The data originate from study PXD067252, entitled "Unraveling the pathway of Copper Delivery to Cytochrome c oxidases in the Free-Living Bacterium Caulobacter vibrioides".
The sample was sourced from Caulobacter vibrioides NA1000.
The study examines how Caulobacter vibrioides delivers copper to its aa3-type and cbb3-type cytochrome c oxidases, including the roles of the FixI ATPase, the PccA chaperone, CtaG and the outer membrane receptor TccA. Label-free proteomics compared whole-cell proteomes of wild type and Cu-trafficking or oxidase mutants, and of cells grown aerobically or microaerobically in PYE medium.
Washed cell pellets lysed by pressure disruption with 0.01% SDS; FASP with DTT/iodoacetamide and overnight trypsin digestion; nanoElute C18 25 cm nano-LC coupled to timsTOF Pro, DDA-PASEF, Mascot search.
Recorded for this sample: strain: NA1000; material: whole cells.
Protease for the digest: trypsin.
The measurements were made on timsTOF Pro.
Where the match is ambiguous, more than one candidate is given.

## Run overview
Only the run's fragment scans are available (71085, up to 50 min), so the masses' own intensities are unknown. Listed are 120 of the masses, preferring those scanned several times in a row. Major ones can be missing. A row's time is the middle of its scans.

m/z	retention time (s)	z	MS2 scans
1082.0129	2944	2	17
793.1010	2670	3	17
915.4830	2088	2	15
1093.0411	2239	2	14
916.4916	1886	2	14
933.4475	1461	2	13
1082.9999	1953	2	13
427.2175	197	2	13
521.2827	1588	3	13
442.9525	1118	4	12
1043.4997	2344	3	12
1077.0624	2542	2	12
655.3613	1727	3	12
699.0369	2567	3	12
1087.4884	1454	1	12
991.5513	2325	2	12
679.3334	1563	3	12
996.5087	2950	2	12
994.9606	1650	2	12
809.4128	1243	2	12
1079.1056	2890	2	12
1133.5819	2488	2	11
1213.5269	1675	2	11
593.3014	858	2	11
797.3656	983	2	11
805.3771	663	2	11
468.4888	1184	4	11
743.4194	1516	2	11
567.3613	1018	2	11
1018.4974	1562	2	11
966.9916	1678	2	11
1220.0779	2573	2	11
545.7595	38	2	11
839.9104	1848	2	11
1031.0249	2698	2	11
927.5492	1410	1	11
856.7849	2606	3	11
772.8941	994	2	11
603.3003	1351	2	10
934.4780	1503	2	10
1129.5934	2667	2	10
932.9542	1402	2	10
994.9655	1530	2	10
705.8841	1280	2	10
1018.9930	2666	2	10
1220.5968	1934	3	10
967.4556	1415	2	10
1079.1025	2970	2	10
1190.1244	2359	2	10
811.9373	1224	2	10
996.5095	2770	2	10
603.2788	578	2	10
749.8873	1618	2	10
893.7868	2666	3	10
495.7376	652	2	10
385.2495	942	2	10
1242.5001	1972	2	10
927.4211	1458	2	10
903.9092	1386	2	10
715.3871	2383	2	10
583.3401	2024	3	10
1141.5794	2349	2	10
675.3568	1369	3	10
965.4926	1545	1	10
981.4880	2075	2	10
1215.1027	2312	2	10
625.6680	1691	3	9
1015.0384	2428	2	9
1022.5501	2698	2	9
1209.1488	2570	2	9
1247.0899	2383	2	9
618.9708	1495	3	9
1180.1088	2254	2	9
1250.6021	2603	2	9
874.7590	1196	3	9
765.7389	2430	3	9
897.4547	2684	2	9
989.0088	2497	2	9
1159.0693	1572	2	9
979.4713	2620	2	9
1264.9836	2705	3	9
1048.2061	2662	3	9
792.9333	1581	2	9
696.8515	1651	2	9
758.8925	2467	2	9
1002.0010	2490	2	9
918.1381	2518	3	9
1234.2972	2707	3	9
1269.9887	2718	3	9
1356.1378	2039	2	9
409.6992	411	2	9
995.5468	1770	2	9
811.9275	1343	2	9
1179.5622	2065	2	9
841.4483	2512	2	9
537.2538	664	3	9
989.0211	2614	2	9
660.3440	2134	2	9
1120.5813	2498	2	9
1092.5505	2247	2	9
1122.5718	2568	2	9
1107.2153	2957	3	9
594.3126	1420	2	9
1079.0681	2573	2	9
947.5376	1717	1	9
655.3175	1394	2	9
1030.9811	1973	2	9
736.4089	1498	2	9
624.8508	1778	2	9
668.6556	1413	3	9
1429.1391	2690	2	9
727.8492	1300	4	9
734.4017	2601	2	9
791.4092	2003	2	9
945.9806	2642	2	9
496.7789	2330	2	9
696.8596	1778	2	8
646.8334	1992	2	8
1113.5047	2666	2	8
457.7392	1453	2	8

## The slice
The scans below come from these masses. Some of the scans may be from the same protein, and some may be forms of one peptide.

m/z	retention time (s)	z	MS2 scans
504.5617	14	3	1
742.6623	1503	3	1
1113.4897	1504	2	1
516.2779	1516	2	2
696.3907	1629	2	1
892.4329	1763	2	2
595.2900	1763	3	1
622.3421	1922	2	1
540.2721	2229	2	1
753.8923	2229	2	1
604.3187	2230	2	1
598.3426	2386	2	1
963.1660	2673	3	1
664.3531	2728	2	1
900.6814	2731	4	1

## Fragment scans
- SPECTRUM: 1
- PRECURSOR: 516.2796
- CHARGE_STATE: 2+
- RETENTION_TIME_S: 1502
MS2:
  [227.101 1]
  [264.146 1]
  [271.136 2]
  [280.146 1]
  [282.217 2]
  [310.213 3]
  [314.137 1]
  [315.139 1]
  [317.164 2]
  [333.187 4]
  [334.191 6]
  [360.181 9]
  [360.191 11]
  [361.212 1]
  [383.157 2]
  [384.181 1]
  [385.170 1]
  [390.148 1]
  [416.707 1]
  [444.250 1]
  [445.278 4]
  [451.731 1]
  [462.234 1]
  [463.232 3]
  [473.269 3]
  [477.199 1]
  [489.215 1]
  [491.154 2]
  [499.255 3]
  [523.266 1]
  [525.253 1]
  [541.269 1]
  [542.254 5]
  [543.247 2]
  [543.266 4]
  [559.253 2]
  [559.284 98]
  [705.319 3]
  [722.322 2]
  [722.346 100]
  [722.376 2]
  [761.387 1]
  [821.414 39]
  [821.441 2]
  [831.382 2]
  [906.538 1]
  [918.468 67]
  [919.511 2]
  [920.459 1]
Assignment: IPVYPESAR (confidence 0.99)
Source protein: TonB-dependent receptor (CCNA_00214, A0A0H3C421)
Peaks accounted for: int PE 227.101 | y5^2 280.146 | a3 282.217 | b3 310.213 | int PES 314.137 | y3 333.187 | int PVY 360.191 | int PESA 385.170 | y4 462.234 | int YPES 477.199 | y5-H2O 541.269 | y5-NH3 542.254 | y5 559.284 | y6-NH3 705.319 | y6 722.346 | y7 821.414 | y8 918.468

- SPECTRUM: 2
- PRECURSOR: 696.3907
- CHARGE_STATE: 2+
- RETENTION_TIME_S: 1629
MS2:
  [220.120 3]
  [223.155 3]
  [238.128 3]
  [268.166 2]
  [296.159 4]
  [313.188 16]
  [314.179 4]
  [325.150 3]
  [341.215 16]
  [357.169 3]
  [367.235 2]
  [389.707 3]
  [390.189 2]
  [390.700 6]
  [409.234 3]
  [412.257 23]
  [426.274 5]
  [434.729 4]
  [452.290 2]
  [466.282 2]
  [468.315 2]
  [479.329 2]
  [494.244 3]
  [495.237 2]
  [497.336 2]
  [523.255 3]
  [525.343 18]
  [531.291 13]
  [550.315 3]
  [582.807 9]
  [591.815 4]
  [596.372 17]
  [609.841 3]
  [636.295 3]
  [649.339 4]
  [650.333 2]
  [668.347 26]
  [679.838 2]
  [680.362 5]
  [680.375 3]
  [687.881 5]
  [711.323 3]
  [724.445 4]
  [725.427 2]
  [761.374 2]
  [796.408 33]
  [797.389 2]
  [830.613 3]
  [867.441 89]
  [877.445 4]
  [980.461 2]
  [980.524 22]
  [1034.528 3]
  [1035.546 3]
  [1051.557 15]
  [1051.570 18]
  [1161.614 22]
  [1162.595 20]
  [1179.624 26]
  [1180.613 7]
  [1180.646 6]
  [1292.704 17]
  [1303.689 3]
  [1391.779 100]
Assignment: VLQALAQHGALDR (confidence 0.99)
Source protein: 1-deoxy-D-xylulose-5-phosphate synthase (dxs, B8GXC4)
Peaks accounted for: int LQA 313.188 | b3 341.215 | y7-H2O^2 389.707 | y7-NH3^2 390.189 | b4 412.257 | int LQAL 426.274 | b5 525.343 | y5 531.291 | b6 596.372 | y6-H2O 650.333 | y6 668.347 | parent-NH3^2 687.881 | b7 724.445 | y7 796.408 | y8 867.441 | y9 980.524 | y10-NH3 1034.528 | y10 1051.570 | y11-H2O 1161.614 | y11-NH3 1162.595 | y11 1179.624 | y12 1292.704 | parent 1391.779

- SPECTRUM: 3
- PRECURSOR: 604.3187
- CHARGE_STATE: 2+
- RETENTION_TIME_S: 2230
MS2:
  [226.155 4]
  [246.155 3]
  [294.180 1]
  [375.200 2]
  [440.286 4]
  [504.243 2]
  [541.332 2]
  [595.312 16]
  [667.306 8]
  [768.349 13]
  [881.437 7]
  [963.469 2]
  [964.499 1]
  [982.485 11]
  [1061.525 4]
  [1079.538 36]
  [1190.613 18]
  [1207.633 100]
Assignment: KPTLTYEEAR (confidence 0.99)
Source protein: Uncharacterized protein (CCNA_01026, A0A0H3C6A8)
Peaks accounted for: b2 226.155 | y2 246.155 | y3 375.200 | b4 440.286 | y4 504.243 | b5 541.332 | parent-H2O^2 595.312 | y5 667.306 | y6 768.349 | y7 881.437 | y8 982.485 | y9-H2O 1061.525 | y9 1079.538 | parent 1207.633

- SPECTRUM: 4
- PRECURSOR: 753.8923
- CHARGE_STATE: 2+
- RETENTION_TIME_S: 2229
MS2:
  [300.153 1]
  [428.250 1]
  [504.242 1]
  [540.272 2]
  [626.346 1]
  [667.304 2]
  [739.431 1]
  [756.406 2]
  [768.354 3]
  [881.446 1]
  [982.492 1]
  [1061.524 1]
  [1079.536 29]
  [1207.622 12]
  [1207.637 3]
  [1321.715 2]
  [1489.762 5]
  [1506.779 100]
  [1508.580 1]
Compared with scan 3, this peptide measures about 299.15 Da heavier. Recurring here: scan 3's y4, y5, y6, y7, y8 and y9. Moved by the same mass: scan 3's b4 to 739.431 (b7 here).
Assignment: DAIKPTLTYEEAR (confidence 0.99)
Source protein: Uncharacterized protein (CCNA_01026, A0A0H3C6A8)
Peaks accounted for: b3 300.153 | b4 428.250 | y4 504.242 | y9^2 540.272 | b6 626.346 | y5 667.304 | b7 739.431 | y6 768.354 | y7 881.446 | y8 982.492 | y9-H2O 1061.524 | y9 1079.536 | y10 1207.637 | parent 1506.779

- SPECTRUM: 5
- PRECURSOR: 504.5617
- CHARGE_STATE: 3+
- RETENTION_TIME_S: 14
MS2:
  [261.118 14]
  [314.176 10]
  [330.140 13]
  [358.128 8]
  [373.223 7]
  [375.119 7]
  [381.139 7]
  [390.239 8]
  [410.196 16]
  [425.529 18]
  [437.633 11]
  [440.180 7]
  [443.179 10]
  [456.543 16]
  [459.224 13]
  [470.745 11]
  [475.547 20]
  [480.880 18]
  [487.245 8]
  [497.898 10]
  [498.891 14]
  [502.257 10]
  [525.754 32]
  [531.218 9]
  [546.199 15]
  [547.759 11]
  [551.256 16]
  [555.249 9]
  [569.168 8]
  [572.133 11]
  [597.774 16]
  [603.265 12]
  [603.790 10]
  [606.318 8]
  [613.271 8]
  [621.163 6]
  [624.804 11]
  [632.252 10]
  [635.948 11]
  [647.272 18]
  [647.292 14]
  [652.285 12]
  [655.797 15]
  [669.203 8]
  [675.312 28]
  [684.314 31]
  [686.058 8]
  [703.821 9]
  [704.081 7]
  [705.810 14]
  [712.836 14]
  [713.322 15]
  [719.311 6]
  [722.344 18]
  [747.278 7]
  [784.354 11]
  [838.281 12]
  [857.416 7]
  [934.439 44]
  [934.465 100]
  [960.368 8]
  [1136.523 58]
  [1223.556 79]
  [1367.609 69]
Assignment: SGGSSSN[Deamidated]GRDSESKR (confidence 0.95)
Source protein: Large ribosomal subunit protein bL27 (rpmA, B8GYX1)
Peaks accounted for: y13^3 456.543 | y8-NH3^2 459.224 | y14^3 475.547 | y4-NH3 502.257 | y5 606.318 | y12^2 655.797 | y13^2 684.314 | y8 934.465 | y10 1136.523 | y11 1223.556 | y13 1367.609

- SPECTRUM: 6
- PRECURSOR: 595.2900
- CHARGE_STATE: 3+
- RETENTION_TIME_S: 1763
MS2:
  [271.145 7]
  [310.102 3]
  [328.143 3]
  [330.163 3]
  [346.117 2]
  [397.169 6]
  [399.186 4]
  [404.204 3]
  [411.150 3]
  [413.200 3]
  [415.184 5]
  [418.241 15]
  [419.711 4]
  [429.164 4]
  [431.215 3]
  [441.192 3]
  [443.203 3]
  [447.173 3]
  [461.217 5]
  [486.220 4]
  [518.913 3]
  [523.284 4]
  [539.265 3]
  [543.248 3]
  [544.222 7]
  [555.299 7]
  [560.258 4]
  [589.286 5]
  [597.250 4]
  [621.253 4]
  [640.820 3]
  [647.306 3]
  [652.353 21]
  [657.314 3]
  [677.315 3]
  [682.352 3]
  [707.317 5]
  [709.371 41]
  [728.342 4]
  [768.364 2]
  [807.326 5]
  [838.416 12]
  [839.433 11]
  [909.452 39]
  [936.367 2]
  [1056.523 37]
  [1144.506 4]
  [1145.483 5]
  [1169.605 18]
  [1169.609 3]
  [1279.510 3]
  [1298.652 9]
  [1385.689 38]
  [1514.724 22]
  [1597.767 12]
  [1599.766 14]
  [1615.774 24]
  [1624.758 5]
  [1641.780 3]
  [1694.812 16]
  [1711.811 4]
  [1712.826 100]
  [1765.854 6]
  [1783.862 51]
Assignment: APTESELFAEGPHAATR (confidence 0.99)
Source protein: TonB-dependent receptor (CCNA_00214, A0A0H3C421)
Peaks accounted for: int SEL 330.163 | b4 399.186 | int PTES 415.184 | y4 418.241 | y8^2 419.711 | int TESE 447.173 | b5 486.220 | y15^3 539.265 | int PTESE 544.222 | y5 555.299 | parent-H2O^3 589.286 | b6-H2O 597.250 | y12-H2O^2 640.820 | y6 652.353 | int PTESEL 657.314 | y7 709.371 | b7 728.342 | y8 838.416 | y9 909.452 | y10 1056.523 | y11 1169.605 | y12 1298.652 | y13 1385.689 | y14 1514.724 | y15-H2O 1597.767 | y15 1615.774 | y16-H2O 1694.812 | y16 1712.826 | parent 1783.862

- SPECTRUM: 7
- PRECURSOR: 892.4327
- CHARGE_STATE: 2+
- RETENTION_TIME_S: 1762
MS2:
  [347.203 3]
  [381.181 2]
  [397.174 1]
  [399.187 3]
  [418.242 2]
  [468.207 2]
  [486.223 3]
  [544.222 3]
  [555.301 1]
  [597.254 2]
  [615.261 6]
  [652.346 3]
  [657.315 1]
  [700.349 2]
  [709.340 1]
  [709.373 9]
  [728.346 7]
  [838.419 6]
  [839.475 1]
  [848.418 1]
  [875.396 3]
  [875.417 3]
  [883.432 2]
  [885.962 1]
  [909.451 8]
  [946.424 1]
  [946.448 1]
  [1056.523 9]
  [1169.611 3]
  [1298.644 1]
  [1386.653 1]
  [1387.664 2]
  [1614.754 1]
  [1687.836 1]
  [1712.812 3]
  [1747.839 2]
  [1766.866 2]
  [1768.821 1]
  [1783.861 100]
The same neutral mass as scan 6, in a different charge state and at about the same time. Shared peaks include scan 6's y6, y7, y8, y9, y10, y11, y12 and y16.
Assignment: APTESELFAEGPHAATR (confidence 0.99)
Source protein: TonB-dependent receptor (CCNA_00214, A0A0H3C421)
Peaks accounted for: y3 347.203 | b4-H2O 381.181 | b4 399.187 | y4 418.242 | b5-H2O 468.207 | b5 486.223 | int PTESE 544.222 | y5 555.301 | b6-H2O 597.254 | b6 615.261 | y6 652.346 | a7 700.349 | y7 709.373 | b7 728.346 | y8 838.419 | b8 875.417 | parent-H2O^2 883.432 | y9 909.451 | b9 946.448 | y10 1056.523 | y11 1169.611 | y12 1298.644 | y16 1712.812 | parent 1783.861

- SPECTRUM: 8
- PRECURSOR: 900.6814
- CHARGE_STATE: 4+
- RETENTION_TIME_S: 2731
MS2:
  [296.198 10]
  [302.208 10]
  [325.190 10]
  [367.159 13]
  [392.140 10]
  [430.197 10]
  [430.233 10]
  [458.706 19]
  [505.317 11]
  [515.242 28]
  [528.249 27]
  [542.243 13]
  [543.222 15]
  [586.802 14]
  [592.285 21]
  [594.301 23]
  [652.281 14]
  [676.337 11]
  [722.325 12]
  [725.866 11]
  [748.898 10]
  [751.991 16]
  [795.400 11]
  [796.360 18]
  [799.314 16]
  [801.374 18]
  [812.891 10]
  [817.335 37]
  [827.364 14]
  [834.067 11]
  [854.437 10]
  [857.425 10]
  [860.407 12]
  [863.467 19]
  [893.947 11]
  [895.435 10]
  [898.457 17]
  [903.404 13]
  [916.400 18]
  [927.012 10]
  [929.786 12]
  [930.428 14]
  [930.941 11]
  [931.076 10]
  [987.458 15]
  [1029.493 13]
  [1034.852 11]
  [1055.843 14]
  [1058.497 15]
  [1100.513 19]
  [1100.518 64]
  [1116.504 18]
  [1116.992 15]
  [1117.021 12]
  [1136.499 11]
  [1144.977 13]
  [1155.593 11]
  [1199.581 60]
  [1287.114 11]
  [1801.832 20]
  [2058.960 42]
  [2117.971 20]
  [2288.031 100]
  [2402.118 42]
Assignment: DAKGEDNSVIAVIGDGSLGAGMAYEAMNAATDTTKR (confidence 0.90)
Source protein: 1-deoxy-D-xylulose-5-phosphate synthase (dxs, B8GXC4)
Peaks accounted for: int KGED 430.197 | b9^2 458.706 | y4 505.317 | b10^2 515.242 | b11-NH3^2 542.243 | b14-H2O^2 676.337 | b8-H2O 799.314 | b8 817.335 | y25^3 834.067 | y8 863.467 | y27^3 895.435 | b9 916.400 | b10 1029.493 | y21^2 1058.497 | b11 1100.518 | b12 1199.581 | y17 1801.832 | y20 2058.960 | y23 2288.031

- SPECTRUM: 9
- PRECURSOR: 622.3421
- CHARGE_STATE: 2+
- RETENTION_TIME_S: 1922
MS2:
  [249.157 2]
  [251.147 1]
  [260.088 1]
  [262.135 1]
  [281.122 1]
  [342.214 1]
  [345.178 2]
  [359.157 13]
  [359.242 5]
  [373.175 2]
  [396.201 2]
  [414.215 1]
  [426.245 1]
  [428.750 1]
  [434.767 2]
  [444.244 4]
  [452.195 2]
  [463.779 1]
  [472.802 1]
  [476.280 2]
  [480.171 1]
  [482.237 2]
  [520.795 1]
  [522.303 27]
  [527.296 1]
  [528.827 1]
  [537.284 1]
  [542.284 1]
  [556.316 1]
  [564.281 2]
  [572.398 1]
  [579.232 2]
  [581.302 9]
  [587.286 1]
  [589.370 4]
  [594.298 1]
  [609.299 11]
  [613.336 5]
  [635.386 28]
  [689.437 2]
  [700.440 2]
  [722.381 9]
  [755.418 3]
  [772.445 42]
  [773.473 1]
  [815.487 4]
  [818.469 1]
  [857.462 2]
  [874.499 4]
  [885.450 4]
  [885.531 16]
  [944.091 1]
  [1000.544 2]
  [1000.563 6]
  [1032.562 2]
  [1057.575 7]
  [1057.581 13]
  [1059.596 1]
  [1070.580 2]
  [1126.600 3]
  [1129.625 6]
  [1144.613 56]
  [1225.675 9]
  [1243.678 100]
Assignment: VSGDLHLYIAR (confidence 0.99)
Source protein: TonB-dependent receptor (CCNA_00214, A0A0H3C421)
Peaks accounted for: int SGD 260.088 | y3-NH3 342.214 | b4 359.157 | y3 359.242 | int SGDL 373.175 | int HLY 414.215 | y4 522.303 | int LHLY 527.296 | a6 581.302 | b6 609.299 | parent-H2O^2 613.336 | y5 635.386 | b7 722.381 | y6-NH3 755.418 | y6 772.445 | b8 885.450 | y7 885.531 | y8 1000.563 | y9 1057.581 | y10-H2O 1126.600 | y10 1144.613 | parent 1243.678

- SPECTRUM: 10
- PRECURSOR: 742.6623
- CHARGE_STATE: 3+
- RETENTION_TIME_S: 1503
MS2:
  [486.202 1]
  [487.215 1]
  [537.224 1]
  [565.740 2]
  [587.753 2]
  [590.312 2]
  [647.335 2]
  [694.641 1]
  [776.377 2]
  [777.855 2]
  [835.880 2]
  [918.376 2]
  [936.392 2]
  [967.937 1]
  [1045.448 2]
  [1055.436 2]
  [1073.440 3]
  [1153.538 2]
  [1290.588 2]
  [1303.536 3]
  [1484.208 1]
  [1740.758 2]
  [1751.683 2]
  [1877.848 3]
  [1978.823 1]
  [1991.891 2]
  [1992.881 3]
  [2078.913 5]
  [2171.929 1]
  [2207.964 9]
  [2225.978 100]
Assignment: FSGGHADYTHTEFEGDAVGTK (confidence 0.99)
Source protein: TonB-dependent receptor (CCNA_00214, A0A0H3C421)
Peaks accounted for: b5 486.202 | b10^2 537.224 | b11^2 587.753 | y6 590.312 | y7 647.335 | y8 776.377 | y14^2 777.855 | b9-H2O 918.376 | b9 936.392 | y18^2 967.937 | a10 1045.448 | b10-H2O 1055.436 | b10 1073.440 | y11 1153.538 | y12 1290.588 | b12 1303.536 | y16 1740.758 | b16 1751.683 | y17 1877.848 | b19 1978.823 | y19 1991.891 | y19 iso1 1992.881 | y20 2078.913 | parent 2225.978

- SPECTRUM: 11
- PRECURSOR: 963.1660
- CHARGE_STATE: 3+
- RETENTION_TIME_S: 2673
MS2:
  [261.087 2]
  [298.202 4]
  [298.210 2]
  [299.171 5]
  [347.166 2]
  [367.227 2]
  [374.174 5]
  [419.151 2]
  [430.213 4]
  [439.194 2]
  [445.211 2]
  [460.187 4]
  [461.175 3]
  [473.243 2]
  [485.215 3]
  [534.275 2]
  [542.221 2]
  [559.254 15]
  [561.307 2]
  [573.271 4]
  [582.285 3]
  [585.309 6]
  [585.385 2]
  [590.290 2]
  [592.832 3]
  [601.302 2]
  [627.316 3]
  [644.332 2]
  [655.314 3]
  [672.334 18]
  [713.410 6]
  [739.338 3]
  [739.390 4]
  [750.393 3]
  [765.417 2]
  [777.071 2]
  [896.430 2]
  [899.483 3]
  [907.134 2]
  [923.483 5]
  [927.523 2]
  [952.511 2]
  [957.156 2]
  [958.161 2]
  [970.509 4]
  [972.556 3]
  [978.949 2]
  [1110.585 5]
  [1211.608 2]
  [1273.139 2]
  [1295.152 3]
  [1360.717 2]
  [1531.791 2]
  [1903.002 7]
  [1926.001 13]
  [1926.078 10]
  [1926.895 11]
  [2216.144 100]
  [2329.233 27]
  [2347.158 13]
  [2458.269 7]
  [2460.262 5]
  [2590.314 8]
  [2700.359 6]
Assignment: VAQMELPTDGYTVLNATLAWKPAGNAR (confidence 0.90)
Source protein: TonB-dependent receptor (CCNA_00214, A0A0H3C421)
Peaks accounted for: int ME 261.087 | b3 299.171 | int MEL 374.174 | b4 430.213 | int AQME 460.187 | b5-NH3 542.221 | b5 559.254 | y6 585.309 | y11^2 592.832 | b6-NH3 655.314 | b6 672.334 | y7 713.410 | y8 899.483 | parent-H2O^3 957.156 | y9 970.509 | y24^2 1295.152 | y18 1903.002 | y21 2216.144 | y22 2329.233 | y23 2458.269 | y25-NH3 2700.359

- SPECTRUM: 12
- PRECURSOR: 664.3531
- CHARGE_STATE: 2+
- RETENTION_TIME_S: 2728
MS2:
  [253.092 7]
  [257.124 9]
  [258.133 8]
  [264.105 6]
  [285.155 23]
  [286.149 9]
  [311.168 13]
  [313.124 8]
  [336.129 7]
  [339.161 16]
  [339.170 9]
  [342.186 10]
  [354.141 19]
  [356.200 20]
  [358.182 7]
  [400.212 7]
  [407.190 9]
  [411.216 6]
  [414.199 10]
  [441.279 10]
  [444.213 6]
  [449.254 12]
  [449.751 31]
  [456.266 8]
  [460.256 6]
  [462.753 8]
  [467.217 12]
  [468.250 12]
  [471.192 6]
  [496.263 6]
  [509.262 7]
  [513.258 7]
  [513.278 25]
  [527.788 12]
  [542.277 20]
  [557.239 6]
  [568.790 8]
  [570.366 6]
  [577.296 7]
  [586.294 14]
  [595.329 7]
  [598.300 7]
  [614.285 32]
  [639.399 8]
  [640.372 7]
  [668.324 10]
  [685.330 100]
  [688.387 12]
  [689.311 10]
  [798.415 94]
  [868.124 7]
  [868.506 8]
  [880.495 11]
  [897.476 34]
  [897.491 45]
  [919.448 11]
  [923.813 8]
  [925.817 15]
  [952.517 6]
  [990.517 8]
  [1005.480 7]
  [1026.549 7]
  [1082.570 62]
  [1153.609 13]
Assignment: DHTLFALVQGAVG (confidence 0.99)
Source protein: Large ribosomal subunit protein bL27 (rpmA, B8GYX1)
Peaks accounted for: b2 253.092 | int QGA 257.124 | y4-H2O 285.155 | b3-H2O 336.129 | b3 354.141 | y5-NH3 414.199 | b8^2 449.254 | b4 467.217 | y6-NH3 513.258 | b9^2 513.278 | b11-NH3^2 568.790 | b11^2 577.296 | a5 586.294 | b5 614.285 | b6 685.330 | b7 798.415 | b8 897.476 | b10 1082.570 | b11 1153.609

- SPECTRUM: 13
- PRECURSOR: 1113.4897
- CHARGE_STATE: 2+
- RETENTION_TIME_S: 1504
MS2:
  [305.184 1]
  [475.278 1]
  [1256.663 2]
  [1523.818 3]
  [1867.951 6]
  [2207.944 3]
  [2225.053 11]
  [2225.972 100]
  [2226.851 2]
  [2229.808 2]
Assignment: FSGGHADYTHTEFEGDAVGTK (confidence 0.60)
Source protein: TonB-dependent receptor (CCNA_00214, A0A0H3C421), if the peptide is right
Peaks accounted for: y3 305.184 | y5 475.278 | parent 2225.972

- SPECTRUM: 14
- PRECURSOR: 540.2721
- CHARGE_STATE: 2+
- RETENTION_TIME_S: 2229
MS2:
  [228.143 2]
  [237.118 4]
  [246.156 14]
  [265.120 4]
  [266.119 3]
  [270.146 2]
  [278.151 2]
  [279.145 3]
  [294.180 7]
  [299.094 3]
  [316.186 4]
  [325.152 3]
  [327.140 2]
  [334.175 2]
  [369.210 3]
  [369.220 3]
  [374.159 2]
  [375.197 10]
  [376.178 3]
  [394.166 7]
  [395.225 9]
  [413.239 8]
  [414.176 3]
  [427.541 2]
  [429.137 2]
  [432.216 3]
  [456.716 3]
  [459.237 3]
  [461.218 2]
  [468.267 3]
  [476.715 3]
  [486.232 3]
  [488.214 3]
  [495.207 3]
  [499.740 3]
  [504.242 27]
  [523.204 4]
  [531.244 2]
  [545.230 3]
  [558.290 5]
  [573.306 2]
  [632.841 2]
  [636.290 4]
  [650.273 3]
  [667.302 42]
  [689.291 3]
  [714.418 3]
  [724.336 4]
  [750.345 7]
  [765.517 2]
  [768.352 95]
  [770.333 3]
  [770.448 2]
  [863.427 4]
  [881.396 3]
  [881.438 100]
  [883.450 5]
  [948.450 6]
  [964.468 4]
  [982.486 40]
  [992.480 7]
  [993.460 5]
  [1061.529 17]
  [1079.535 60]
Against scan 3, this peptide measures about 128.09 Da lighter. Recurring here: that scan's y2, y3, y4, y5, y6, y7 and y8. Shifted by that mass: scan 3's b5 to 413.239 (b4 here).
Assignment: PTLTYEEAR (confidence 0.99)
Source protein: Uncharacterized protein (CCNA_01026, A0A0H3C6A8)
Peaks accounted for: y2 246.156 | int TY 265.120 | b3-H2O 294.180 | int TLT 316.186 | y5-H2O^2 325.152 | y3 375.197 | b4-H2O 395.225 | b4 413.239 | y7-H2O^2 432.216 | y4-H2O 486.232 | y4 504.242 | int TYEE 523.204 | b5-H2O 558.290 | y5-NH3 650.273 | y5 667.302 | y6-H2O 750.345 | y6 768.352 | y7-H2O 863.427 | y7 881.438 | y8-H2O 964.468 | y8 982.486 | parent 1079.535

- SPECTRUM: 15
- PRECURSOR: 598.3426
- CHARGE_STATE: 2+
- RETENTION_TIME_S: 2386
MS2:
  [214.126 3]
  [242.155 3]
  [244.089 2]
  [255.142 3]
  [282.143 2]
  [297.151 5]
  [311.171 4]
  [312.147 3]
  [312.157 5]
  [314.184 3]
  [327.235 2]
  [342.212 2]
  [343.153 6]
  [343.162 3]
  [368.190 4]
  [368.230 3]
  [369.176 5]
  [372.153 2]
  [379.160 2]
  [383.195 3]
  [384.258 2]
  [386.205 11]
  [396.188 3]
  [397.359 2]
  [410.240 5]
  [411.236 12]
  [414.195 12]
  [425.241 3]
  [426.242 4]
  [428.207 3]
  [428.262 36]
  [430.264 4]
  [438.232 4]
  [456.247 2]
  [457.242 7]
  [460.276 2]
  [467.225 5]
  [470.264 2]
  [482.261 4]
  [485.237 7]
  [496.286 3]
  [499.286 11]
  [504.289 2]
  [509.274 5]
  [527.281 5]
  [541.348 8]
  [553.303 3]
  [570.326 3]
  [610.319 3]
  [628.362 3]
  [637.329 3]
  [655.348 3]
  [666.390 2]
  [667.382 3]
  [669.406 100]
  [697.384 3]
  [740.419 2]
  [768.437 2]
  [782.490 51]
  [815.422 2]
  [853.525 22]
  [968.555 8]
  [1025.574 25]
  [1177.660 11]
Assignment: GLGDALAGLPGVR (confidence 0.99)
Source protein: TonB-dependent receptor (CCNA_00214, A0A0H3C421)
Peaks accounted for: y3-NH3 314.184 | b4 343.162 | a5 386.205 | b5-H2O 396.188 | y4-NH3 411.236 | b5 414.195 | y4 428.262 | a6 499.286 | y11-H2O^2 504.289 | b6-H2O 509.274 | b6 527.281 | y5 541.348 | b8-H2O 637.329 | b8 655.348 | y7 669.406 | y8 782.490 | y9 853.525 | y10 968.555 | y11 1025.574

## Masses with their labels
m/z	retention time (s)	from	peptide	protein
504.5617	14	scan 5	SGGSSSN[Deamidated]GRDSESKR	rpmA
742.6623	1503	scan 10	FSGGHADYTHTEFEGDAVGTK	TonB-dependent receptor (A0A0H3C421)
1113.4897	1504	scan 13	FSGGHADYTHTEFEGDAVGTK (uncertain)	TonB-dependent receptor (A0A0H3C421), if the peptide is right
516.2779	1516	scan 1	IPVYPESAR	TonB-dependent receptor (A0A0H3C421)
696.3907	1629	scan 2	VLQALAQHGALDR	dxs
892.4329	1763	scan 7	APTESELFAEGPHAATR	TonB-dependent receptor (A0A0H3C421)
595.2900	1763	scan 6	APTESELFAEGPHAATR	TonB-dependent receptor (A0A0H3C421)
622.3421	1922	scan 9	VSGDLHLYIAR	TonB-dependent receptor (A0A0H3C421)
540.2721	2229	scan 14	PTLTYEEAR	Uncharacterized protein (A0A0H3C6A8)
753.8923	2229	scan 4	DAIKPTLTYEEAR	Uncharacterized protein (A0A0H3C6A8)
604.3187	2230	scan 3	KPTLTYEEAR	Uncharacterized protein (A0A0H3C6A8)
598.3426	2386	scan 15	GLGDALAGLPGVR	TonB-dependent receptor (A0A0H3C421)
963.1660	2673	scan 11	VAQMELPTDGYTVLNATLAWKPAGNAR	TonB-dependent receptor (A0A0H3C421)
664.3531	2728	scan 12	DHTLFALVQGAVG	rpmA
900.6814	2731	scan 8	DAKGEDNSVIAVIGDGSLGAGMAYEAMNAATDTTKR	dxs

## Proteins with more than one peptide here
- Scans 1, 6, 7, 9, 10, 11 and 15: 6 peptides of TonB-dependent receptor (CCNA_00214, A0A0H3C421). These scans cover residues 74-86, 218-226, 326-346, 460-476, 504-514 and 614-640 of its 681 residues. Scan 13 may belong here too.
- Scans 2 and 8: 2 peptides of 1-deoxy-D-xylulose-5-phosphate synthase (dxs, B8GXC4). These scans cover residues 135-170 and 573-585 of its 640 residues.
- Scans 3, 4 and 14: 3 peptides of Uncharacterized protein (CCNA_01026, A0A0H3C6A8). These scans cover residues 113-125 of its 239 residues.
- Scans 5 and 12: 2 peptides of Large ribosomal subunit protein bL27 (rpmA, B8GYX1). These scans cover residues 6-20 and 56-68 of its 89 residues.